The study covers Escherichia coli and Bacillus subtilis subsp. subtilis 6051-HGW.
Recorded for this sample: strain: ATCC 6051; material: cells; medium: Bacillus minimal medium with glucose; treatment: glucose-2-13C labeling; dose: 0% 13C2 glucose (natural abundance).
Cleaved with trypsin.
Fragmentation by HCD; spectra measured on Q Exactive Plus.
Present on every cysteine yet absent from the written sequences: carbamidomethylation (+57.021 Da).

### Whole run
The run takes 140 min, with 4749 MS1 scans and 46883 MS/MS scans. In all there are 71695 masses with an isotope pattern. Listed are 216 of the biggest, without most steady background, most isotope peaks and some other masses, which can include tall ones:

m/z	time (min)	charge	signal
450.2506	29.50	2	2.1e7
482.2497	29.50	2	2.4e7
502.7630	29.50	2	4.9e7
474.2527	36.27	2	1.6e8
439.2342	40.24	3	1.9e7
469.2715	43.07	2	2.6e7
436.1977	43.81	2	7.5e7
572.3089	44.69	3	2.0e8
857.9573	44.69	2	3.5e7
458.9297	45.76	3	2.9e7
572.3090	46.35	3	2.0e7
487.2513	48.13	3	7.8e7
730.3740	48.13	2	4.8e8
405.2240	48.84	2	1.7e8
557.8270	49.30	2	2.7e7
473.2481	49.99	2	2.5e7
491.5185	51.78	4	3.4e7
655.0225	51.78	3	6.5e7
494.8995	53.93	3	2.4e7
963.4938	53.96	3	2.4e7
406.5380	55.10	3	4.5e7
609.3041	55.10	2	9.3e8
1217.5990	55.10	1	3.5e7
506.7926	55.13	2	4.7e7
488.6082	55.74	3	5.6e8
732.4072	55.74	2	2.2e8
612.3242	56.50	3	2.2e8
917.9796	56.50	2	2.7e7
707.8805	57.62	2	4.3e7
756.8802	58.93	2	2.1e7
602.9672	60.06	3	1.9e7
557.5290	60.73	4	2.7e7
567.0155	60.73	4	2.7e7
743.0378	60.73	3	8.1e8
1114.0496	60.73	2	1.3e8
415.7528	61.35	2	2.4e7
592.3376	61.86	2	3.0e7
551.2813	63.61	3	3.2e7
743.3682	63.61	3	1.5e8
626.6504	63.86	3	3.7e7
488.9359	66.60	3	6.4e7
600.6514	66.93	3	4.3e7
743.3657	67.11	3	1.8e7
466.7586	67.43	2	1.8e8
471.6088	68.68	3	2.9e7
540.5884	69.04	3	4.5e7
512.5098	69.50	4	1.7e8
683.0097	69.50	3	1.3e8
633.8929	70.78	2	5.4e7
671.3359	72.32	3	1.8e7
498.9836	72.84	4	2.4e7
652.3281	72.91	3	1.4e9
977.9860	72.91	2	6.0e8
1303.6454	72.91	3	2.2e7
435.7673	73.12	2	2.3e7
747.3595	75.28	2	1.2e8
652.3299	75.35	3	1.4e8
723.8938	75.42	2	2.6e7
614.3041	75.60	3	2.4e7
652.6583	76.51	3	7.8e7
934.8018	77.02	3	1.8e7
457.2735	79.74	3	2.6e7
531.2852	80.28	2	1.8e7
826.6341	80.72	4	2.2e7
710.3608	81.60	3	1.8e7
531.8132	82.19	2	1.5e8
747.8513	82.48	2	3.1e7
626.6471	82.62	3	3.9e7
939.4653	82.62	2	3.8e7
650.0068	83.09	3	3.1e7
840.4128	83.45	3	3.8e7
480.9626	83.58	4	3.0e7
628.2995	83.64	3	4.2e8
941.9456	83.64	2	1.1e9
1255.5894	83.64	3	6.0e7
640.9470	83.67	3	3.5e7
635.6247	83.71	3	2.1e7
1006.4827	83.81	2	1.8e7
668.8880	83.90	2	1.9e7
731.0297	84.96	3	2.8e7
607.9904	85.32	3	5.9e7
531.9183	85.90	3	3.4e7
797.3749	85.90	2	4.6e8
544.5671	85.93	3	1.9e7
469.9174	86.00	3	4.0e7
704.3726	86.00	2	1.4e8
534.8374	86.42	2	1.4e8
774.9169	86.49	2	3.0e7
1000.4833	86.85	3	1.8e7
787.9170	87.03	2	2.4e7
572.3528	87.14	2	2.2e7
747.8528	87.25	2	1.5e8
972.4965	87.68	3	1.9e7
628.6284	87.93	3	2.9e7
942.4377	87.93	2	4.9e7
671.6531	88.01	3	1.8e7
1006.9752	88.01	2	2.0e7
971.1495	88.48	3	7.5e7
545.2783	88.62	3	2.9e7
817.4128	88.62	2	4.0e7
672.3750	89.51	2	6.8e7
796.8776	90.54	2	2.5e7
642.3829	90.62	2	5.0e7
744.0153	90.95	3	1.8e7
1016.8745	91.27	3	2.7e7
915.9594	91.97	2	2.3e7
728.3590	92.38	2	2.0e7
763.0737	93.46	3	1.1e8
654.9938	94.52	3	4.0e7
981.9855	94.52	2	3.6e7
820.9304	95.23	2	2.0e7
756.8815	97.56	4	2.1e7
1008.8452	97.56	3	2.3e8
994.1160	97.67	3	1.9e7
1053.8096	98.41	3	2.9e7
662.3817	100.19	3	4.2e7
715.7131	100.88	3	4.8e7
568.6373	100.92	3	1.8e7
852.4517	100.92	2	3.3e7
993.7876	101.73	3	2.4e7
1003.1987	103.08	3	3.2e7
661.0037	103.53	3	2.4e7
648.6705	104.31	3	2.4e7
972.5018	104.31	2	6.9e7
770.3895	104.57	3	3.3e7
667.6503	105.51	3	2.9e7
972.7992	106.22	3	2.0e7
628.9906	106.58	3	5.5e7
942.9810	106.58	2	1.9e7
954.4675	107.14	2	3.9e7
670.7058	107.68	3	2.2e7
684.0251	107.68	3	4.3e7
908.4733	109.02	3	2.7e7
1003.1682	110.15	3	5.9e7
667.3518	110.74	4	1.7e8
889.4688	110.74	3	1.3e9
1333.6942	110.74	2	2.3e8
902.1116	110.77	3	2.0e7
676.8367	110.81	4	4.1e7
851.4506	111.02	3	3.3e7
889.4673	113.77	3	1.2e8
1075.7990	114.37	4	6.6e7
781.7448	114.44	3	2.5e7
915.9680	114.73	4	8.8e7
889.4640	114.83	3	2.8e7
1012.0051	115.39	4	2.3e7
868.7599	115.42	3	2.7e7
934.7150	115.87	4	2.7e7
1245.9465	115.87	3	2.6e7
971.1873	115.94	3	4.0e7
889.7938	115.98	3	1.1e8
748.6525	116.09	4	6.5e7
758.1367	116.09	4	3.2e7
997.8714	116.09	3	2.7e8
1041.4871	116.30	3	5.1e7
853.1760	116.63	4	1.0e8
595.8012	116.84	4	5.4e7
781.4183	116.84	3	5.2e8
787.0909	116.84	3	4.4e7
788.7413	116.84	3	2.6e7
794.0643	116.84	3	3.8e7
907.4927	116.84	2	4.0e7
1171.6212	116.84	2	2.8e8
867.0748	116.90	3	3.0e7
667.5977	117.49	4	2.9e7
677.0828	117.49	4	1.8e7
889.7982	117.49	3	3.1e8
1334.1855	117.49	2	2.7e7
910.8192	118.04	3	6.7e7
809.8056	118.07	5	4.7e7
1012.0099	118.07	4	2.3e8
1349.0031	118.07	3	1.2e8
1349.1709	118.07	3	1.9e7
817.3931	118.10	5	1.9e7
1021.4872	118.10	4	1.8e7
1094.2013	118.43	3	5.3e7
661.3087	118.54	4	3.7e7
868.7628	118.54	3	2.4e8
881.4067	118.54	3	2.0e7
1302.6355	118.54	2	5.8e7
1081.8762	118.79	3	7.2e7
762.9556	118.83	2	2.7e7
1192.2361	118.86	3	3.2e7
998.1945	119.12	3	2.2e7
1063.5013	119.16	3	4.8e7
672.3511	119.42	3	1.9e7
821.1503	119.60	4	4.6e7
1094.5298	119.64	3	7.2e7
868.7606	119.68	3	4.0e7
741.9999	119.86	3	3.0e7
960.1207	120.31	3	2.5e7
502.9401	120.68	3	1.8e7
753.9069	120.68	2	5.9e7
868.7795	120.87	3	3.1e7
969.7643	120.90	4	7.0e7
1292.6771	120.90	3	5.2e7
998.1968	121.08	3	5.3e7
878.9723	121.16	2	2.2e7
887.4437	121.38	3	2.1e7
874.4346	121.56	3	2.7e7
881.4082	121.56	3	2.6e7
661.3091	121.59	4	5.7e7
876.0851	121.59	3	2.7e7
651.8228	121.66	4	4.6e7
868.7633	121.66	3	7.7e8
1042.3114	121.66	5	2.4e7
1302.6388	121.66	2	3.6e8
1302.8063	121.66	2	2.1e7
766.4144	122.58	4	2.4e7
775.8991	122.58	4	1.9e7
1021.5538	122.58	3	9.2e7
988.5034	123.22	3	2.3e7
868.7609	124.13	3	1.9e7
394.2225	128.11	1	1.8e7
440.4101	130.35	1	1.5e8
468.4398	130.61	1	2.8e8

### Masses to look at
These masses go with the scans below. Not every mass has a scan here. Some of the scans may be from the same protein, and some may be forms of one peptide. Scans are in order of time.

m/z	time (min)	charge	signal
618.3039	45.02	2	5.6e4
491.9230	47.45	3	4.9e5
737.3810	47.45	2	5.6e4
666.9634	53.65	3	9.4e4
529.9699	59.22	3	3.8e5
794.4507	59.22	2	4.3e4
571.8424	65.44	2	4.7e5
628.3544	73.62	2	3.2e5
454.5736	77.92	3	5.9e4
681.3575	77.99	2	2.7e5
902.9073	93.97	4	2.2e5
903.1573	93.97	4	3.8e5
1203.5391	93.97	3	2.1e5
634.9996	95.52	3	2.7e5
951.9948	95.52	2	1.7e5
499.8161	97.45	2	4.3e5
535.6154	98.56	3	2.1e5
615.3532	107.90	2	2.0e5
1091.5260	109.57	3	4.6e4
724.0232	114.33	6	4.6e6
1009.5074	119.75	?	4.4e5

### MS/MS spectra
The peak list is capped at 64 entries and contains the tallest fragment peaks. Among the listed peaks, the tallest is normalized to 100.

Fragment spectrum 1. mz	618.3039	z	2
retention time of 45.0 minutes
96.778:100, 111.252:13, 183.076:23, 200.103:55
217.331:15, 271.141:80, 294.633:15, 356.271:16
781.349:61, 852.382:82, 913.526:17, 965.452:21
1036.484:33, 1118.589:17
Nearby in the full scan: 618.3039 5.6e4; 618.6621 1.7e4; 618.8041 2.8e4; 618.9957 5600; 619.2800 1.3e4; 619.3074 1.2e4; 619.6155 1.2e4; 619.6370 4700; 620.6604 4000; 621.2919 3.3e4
Interpreted peaks:
781.349  y6
852.382  y7 +A
200.103  b2 +AQ
271.141  b3 +A
183.076  b2-NH3
Rank 1: AQAIAYANEER
Confidence: strong
Not ruled out: -

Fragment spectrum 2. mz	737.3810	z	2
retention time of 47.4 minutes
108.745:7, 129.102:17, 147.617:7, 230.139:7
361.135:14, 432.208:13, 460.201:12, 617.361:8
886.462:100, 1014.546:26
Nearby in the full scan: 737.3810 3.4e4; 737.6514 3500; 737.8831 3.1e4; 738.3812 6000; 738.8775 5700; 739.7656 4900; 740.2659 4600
Interpreted peaks:
617.361  y5
886.462  y8 +PGD
361.135  b4
460.201  b5 +V
432.208  a5
Rank 1: ASSDVKPGDELTVR
Confidence: strong
Not ruled out: -

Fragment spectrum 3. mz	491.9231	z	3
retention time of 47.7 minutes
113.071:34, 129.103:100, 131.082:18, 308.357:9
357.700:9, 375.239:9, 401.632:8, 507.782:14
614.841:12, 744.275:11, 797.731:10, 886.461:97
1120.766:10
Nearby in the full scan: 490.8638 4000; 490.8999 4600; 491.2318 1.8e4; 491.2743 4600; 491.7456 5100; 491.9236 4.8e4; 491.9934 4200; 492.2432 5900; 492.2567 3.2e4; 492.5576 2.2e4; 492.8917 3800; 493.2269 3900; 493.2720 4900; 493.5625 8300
Interpreted peaks:
375.239  y3 +TVR
886.461  y8
507.782  y9 2+ +K
614.841  y11 2+ +DV
357.700  y6-H2O 2+
131.082  a2
Rank 1: ASSDVKPGDELTVR
Confidence: strong
Not ruled out: -

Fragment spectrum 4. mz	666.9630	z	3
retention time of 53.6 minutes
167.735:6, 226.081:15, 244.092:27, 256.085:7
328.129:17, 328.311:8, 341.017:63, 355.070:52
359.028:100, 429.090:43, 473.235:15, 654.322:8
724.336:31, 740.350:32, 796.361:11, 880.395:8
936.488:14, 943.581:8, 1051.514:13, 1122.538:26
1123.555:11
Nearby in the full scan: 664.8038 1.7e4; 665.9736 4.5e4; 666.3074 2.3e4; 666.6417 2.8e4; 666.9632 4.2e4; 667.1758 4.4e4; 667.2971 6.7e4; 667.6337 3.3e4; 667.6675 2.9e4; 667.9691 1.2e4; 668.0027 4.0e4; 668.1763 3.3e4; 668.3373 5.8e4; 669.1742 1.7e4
Interpreted peaks:
473.235  y5
724.336  y7 +NH
936.488  y9 +LV
1051.514  y10 +D
654.322  y13 2+ +GQA
740.350  y15 2+ +GD
244.092  b2 +EN
226.081  b2-H2O
Rank 1: ENFEGDGQADLVNHGGPDK
Confidence: strong
Not ruled out: -

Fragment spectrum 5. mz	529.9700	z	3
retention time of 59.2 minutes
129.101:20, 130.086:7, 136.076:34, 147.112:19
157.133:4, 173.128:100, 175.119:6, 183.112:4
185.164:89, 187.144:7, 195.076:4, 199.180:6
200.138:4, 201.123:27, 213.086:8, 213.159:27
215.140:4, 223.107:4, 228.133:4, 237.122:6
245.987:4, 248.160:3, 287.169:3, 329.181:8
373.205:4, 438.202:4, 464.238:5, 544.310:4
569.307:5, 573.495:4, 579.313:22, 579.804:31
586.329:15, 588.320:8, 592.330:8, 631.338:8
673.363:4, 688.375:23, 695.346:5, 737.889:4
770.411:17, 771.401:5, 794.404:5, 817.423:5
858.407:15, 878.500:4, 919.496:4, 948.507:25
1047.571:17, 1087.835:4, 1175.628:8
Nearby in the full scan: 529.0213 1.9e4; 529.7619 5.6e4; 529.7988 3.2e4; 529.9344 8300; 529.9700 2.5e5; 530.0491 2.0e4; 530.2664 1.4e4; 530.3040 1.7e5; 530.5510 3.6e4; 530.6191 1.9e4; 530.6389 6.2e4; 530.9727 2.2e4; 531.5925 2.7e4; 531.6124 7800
Interpreted peaks:
147.112  y1 +K
248.160  y2 +T
464.238  y4 +DT
592.330  y5 +K
948.507  y8 +NEL
1047.571  y9 +V
1175.628  y10 +Q
588.320  y10 2+
688.375  y12 2+ +TV
213.159  b2 +LV
129.101  y1-H2O
130.086  y1-NH3
817.423  y7-NH3
579.313  y10-H2O 2+
579.804  y10-NH3 2+
185.164  a2
173.128  int VT-CO
183.112  int VT-H2O
200.138  int VQ-CO
201.123  int VT
228.133  int VQ
329.181  int TVQ
Rank 1: LVTVQVNELKDTTK
Confidence: very strong
Not ruled out: -

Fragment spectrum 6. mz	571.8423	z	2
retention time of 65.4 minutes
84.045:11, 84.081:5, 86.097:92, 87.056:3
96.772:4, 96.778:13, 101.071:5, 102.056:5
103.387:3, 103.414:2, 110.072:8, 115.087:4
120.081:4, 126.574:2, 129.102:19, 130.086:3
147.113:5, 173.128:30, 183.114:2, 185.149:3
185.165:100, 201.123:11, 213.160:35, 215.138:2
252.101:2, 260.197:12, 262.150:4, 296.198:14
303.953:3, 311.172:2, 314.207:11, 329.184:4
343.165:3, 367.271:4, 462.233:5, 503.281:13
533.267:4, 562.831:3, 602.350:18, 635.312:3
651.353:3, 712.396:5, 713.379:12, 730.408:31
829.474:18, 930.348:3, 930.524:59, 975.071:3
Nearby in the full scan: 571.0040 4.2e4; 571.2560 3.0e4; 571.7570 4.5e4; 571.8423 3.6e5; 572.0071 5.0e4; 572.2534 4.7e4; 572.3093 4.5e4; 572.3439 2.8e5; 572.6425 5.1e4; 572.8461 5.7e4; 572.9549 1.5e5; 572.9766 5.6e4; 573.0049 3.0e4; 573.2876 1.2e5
Against scan 5, the neutral mass is about 445.22 Da lighter. The peaks in common include scan 5's b2 and y1. Shifted by that mass: that scan's y8 to 503.281 (y4 here), y9 to 602.350 (y5 here), y10 to 730.408 (y6 here).
Interpreted peaks:
147.113  y1 +K
260.197  y2 +L
503.281  y4 +NE
602.350  y5 +V
730.408  y6 +Q
829.474  y7 +V
930.524  y8 +T
213.160  b2 +LV
314.207  b3 +T
129.102  y1-H2O
130.086  y1-NH3
712.396  y6-H2O
713.379  y6-NH3
296.198  b3-H2O
185.165  a2
562.831  prec-H2O 2+
173.128  int VT-CO
183.114  int VT-H2O
201.123  int VT
311.172  int TVQ-H2O
329.184  int TVQ
84.045  imm(E-H2O)
84.081  imm(K-NH3)
86.097  imm(L/I)
87.056  imm(N)
101.071  imm(Q)
102.056  imm(E)
Rank 1: LVTVQVNELK
Confidence: very strong
Not ruled out: -

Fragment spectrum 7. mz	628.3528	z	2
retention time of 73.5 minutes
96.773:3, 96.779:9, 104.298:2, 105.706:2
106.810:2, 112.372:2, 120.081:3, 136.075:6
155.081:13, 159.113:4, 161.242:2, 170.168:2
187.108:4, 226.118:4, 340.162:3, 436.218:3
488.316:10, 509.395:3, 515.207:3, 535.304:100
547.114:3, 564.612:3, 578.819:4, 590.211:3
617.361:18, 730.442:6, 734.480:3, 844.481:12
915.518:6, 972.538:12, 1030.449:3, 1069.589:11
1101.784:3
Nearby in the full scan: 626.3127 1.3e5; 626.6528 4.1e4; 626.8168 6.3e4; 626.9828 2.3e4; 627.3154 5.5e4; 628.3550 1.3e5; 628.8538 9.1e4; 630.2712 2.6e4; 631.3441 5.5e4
Interpreted peaks:
488.316  y4
617.361  y5 +E
730.442  y6 +L
844.481  y7 +N
915.518  y8 +A
972.538  y9 +G
1069.589  y10 +P
535.304  y10 2+
578.819  y11 2+ +S
187.108  b2 +VS
159.113  a2
155.081  int PG
226.118  int PGA
340.162  int PGAN
Rank 1: VSPGANLELLSR
Confidence: very strong
Not ruled out: -

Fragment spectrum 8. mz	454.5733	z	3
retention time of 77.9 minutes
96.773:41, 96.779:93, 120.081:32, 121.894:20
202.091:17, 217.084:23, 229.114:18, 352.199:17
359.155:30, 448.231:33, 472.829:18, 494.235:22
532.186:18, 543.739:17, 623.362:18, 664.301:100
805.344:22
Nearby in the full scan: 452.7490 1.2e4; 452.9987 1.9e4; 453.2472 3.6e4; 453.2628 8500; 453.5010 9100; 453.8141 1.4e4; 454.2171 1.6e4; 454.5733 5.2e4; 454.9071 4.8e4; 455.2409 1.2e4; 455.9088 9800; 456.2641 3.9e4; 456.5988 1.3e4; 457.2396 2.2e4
Interpreted peaks:
448.231  y3 +SWR
664.301  y5 +SE
359.155  int SEAA
Rank 1: ILSEAALSESWR
Confidence: weak
Not ruled out: -

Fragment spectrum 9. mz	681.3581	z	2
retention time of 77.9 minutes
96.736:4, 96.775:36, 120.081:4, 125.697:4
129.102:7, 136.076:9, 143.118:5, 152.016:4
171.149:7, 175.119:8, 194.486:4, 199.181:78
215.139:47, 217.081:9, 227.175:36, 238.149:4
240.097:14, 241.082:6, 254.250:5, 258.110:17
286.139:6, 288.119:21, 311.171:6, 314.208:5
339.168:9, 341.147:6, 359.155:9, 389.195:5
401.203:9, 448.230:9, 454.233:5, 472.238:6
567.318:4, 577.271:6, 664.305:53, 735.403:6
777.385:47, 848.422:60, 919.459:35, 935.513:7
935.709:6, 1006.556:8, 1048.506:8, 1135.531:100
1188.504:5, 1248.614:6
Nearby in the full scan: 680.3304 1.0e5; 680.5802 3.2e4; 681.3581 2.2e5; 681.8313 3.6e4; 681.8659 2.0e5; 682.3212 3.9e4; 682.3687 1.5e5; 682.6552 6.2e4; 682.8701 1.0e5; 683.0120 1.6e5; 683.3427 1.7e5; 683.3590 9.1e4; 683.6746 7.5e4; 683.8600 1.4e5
Interpreted peaks:
175.119  y1 +R
448.230  y3 +SW
577.271  y4 +E
664.305  y5 +S
777.385  y6 +L
389.195  y6 2+
848.422  y7 +A
919.459  y8 +A
1048.506  y9 +E
1135.531  y10 +S
1248.614  y11 +L
227.175  b2 +IL
314.208  b3 +S
567.318  b6-H2O
199.181  a2
217.081  int SE
288.119  int SEA
359.155  int SEAA
401.203  int LSEA
Rank 1: ILSEAALSESWR
Confidence: very strong
Not ruled out: -

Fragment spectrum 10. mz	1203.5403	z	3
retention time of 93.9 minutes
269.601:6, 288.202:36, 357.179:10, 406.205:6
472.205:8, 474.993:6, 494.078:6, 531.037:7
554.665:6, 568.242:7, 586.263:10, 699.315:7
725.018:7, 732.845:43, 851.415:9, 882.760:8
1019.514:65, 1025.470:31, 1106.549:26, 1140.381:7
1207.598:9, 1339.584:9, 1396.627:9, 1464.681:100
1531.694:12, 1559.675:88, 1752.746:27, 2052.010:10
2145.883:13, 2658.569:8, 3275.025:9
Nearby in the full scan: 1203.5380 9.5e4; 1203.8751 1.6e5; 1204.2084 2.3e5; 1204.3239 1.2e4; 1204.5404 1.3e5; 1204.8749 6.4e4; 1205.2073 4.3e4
Interpreted peaks:
288.202  y2 +LR
851.415  y7
1019.514  y9 +PA
1106.549  y10 +S
1207.598  y11 +T
1464.681  y13 +PC
732.845  y13 2+
1752.746  y16 +GCA
1025.470  y19 2+ +PSI
357.179  b3 +NEL
472.205  b4 +D
1339.584  b11
1396.627  b12 +G
1559.675  b13 +Y
586.263  int PSIGCA
Rank 1: NELDYNPLHDQGYPSIGCAPCTSPAFTAEDLR
Confidence: strong
Not ruled out: -

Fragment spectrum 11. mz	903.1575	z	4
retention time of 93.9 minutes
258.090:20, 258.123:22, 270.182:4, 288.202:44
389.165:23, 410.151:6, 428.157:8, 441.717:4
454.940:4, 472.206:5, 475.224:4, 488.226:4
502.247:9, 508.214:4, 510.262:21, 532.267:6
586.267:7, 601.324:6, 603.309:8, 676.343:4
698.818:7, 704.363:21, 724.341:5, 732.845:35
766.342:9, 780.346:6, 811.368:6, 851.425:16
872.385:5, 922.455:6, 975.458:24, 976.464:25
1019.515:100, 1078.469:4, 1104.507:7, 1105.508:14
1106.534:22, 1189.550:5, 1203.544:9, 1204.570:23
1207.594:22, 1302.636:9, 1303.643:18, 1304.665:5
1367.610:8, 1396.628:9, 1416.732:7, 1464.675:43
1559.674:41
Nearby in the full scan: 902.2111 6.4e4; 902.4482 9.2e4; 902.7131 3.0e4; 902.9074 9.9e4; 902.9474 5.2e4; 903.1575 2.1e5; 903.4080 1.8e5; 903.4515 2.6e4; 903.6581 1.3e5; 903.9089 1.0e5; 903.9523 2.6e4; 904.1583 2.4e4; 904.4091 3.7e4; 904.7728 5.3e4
Interpreted peaks:
288.202  y2 +LR
532.267  y4 +ED
603.309  y5 +A
704.363  y6 +T
851.425  y7 +F
922.455  y8 +A
1019.515  y9 +P
510.262  y9 2+
1106.534  y10 +S
1207.594  y11 +T
1367.610  y12 +C
1464.675  y13 +P
732.845  y13 2+
472.206  b4
1396.628  b12
698.818  b12 2+
1559.674  b13 +Y
780.346  b13 2+
872.385  b15 2+ +PS
258.123  y4-NH3 2+
724.341  y13-NH3 2+
1203.544  prec 3+
258.090  int PC
586.267  int PSIGCA
Rank 1: NELDYNPLHDQGYPSIGCAPCTSPAFTAEDLR picked at isotope +1
Confidence: strong
Not ruled out: -

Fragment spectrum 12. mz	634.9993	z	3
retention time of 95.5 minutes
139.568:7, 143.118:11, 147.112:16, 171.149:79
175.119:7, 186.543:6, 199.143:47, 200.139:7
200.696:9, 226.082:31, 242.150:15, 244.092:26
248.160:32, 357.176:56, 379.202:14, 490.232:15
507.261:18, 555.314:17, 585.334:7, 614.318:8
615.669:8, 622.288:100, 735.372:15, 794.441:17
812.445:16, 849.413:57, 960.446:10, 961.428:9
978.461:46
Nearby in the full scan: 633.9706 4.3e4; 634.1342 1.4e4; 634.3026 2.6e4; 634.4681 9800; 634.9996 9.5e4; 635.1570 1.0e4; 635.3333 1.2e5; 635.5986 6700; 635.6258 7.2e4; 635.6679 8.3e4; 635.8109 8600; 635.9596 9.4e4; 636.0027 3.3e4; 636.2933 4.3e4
Interpreted peaks:
147.112  y1 +K
248.160  y2 +T
379.202  y3 +M
507.261  y4 +Q
622.288  y5 +D
735.372  y6 +I
849.413  y7 +N
978.461  y8 +E
199.143  b2 +VV
555.314  b5 +LQD
812.445  b8 +LSG
490.232  y4-NH3
960.446  y8-H2O
961.428  y8-NH3
794.441  b8-H2O
171.149  a2
242.150  int LQ
244.092  int QD
357.176  int LQD
Rank 1: VVLQDLSGIENIDQMTK
Confidence: very strong
Not ruled out: -

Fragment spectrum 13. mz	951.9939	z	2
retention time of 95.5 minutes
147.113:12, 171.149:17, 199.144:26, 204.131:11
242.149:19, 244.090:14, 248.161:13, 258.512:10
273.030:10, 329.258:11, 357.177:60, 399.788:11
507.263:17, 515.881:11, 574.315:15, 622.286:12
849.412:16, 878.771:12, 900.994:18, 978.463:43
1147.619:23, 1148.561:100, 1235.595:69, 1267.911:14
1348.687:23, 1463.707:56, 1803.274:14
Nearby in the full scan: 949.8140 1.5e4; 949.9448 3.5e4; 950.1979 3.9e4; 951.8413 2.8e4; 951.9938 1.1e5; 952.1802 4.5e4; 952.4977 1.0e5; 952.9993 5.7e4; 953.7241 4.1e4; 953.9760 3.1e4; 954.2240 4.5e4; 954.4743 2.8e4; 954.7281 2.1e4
Same neutral mass as scan 12, at another charge and at about the same time. The peaks in common include that scan's b2, y1, y2, y4, y5, y7 and y8.
Interpreted peaks:
147.113  y1 +K
248.161  y2 +T
507.263  y4 +QM
622.286  y5 +D
849.412  y7 +NI
978.463  y8 +E
1148.561  y10 +GI
1235.595  y11 +S
1348.687  y12 +L
1463.707  y13 +D
199.144  b2 +VV
171.149  a2
242.149  int LQ
357.177  int LQD
Rank 1: VVLQDLSGIENIDQMTK
Confidence: very strong
Not ruled out: -

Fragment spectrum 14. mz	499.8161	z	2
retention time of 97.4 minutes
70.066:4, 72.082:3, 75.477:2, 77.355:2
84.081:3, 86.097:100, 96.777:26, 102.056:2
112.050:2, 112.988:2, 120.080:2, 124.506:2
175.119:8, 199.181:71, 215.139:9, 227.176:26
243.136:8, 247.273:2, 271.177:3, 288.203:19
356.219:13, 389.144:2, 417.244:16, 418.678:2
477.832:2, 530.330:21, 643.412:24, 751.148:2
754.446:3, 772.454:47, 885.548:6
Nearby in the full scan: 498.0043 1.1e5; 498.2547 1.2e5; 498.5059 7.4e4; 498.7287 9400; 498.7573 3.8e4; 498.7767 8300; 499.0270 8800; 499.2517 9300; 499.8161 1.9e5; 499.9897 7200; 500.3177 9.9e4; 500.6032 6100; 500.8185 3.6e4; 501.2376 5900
Interpreted peaks:
175.119  y1 +R
288.203  y2 +L
417.244  y3 +E
530.330  y4 +L
643.412  y5 +L
772.454  y6 +E
885.548  y7 +L
227.176  b2 +LL
356.219  b3 +E
271.177  y2-NH3
754.446  y6-H2O
199.181  a2
215.139  int LE-CO
243.136  int LE
86.097  imm(L/I)
102.056  imm(E)
Rank 1: LLELLELR
Confidence: very strong
Not ruled out: -

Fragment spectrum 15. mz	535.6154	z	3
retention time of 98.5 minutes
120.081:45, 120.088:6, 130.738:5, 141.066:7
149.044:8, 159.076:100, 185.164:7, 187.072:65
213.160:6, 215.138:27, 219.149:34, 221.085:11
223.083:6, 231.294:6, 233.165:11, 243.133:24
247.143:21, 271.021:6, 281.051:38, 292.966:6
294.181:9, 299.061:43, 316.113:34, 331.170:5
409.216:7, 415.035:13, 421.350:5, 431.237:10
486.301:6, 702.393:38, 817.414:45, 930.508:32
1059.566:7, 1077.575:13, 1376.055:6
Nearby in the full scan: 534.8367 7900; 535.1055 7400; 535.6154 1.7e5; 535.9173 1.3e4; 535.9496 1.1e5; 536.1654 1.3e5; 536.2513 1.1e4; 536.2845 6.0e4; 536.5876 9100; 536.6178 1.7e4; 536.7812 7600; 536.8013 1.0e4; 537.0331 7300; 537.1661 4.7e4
Interpreted peaks:
294.181  y2 +FK
431.237  y3 +H
702.393  y6 +TGL
817.414  y7 +D
409.216  y7 2+
930.508  y8 +L
1077.575  y9 +F
187.072  b2 +DA
316.113  b3 +E
1059.566  y9-H2O
159.076  a2
185.164  int IV-CO
213.160  int IV
215.138  int EI-CO
219.149  int VF-CO
243.133  int EI
247.143  int VF
120.081  imm(F)
Rank 1: DAEIVFLDTGLHFK
Confidence: very strong
Not ruled out: -

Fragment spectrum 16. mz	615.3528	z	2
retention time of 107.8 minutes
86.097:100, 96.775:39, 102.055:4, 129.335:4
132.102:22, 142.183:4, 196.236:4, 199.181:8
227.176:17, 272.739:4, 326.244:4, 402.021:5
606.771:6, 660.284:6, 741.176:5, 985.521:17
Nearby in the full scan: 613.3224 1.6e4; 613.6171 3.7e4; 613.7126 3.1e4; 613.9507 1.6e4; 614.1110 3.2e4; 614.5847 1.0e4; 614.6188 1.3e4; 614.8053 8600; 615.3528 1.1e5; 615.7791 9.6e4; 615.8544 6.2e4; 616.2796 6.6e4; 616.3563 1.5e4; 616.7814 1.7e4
Interpreted peaks:
132.102  y1 +L
227.176  b2 +IL
326.244  b3 +V
985.521  b9
199.181  a2
86.097  imm(L/I)
102.055  imm(E)
Rank 1: ILVSLSENEIL
Confidence: strong
Not ruled out: -

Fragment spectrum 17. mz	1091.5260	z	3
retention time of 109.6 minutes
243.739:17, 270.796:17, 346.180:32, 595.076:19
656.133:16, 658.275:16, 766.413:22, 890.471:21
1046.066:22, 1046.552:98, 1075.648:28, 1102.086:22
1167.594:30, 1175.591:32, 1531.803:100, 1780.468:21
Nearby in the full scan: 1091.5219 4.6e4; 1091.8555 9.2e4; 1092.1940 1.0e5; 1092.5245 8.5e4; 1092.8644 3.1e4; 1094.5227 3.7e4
Interpreted peaks:
1075.648  y10
1531.803  y14
766.413  y14 2+
890.471  y16 2+ +TF
1046.066  y19 2+ +PTI
346.180  b3 +MLT
1102.086  y20-NH3 2+
Rank 1: MLTYDNWEEPTITFPEDDPYKGALSVLK
Confidence: weak
Not ruled out: -

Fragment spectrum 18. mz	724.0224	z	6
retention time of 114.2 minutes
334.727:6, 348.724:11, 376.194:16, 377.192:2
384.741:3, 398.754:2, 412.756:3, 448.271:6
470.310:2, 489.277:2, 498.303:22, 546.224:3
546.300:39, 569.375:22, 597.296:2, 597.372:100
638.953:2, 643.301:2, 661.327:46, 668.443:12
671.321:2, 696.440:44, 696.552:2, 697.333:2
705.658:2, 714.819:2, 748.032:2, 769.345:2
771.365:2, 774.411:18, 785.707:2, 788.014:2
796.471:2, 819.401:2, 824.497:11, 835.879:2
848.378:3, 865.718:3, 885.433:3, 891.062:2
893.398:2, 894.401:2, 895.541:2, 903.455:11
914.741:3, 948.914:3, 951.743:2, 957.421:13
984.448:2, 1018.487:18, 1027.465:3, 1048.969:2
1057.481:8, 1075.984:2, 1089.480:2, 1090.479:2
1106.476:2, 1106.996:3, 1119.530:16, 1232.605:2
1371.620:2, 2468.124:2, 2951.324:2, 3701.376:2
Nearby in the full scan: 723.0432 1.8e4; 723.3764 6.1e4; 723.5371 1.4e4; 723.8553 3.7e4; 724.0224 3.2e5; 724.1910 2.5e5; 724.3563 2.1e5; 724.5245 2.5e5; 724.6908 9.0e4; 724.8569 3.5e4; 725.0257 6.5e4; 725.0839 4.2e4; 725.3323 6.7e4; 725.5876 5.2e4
Interpreted peaks: none made
Rank 1: no reliable match

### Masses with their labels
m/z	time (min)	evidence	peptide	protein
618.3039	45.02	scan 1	AQAIAYANEER	hisZ
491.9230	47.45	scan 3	ASSDVKPGDELTVR	rqcP
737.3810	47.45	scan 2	ASSDVKPGDELTVR	rqcP
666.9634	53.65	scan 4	ENFEGDGQADLVNHGGPDK	yflK
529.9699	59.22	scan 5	LVTVQVNELKDTTK	rqcP
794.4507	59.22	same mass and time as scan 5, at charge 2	LVTVQVNELKDTTK	rqcP
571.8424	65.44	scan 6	LVTVQVNELK	rqcP
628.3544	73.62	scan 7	VSPGANLELLSR	yflK
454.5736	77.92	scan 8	ILSEAALSESWR (uncertain)	yflK, if the peptide is right
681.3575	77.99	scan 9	ILSEAALSESWR	yflK
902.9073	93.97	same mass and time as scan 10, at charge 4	NELDYNPLHDQGYPSIGCAPCTSPAFTAEDLR	cysH
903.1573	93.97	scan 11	NELDYNPLHDQGYPSIGCAPCTSPAFTAEDLR picked at isotope +1	cysH
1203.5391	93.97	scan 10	NELDYNPLHDQGYPSIGCAPCTSPAFTAEDLR	cysH
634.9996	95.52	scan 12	VVLQDLSGIENIDQMTK	hisZ
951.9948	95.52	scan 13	VVLQDLSGIENIDQMTK	hisZ
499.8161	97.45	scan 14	LLELLELR	hisZ
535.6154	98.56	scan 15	DAEIVFLDTGLHFK	cysH
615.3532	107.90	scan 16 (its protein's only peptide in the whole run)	ILVSLSENEIL	ccpN (rests on one peptide)
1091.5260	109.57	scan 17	MLTYDNWEEPTITFPEDDPYKGALSVLK (uncertain)	cysH, if the peptide is right
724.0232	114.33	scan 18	unlabelled	-
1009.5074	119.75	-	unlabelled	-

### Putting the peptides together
- Scans 1, 12, 13 and 14: 3 peptides of ATP phosphoribosyltransferase regulatory subunit (hisZ, O34459). These scans cover residues 211-218, 341-351 and 357-373 of its 391 residues.
- Scans 2, 3, 5 and 6: 3 peptides of RQC P-site tRNA stabilizing factor (rqcP, P37557). These scans cover residues 37-50 and 55-68 of its 86 residues.
- Scans 4, 7 and 9: 3 peptides of Uncharacterized protein YflK (yflK, O34542). These scans cover residues 44-62, 158-169 and 196-207 of its 221 residues. Scan 8 may belong here too.
- Scans 10, 11 and 15: 2 peptides of Adenosine 5'-phosphosulfate reductase 1 (cysH, P94498). These scans cover residues 61-74 and 186-217 of its 233 residues. Scan 17 may belong here too.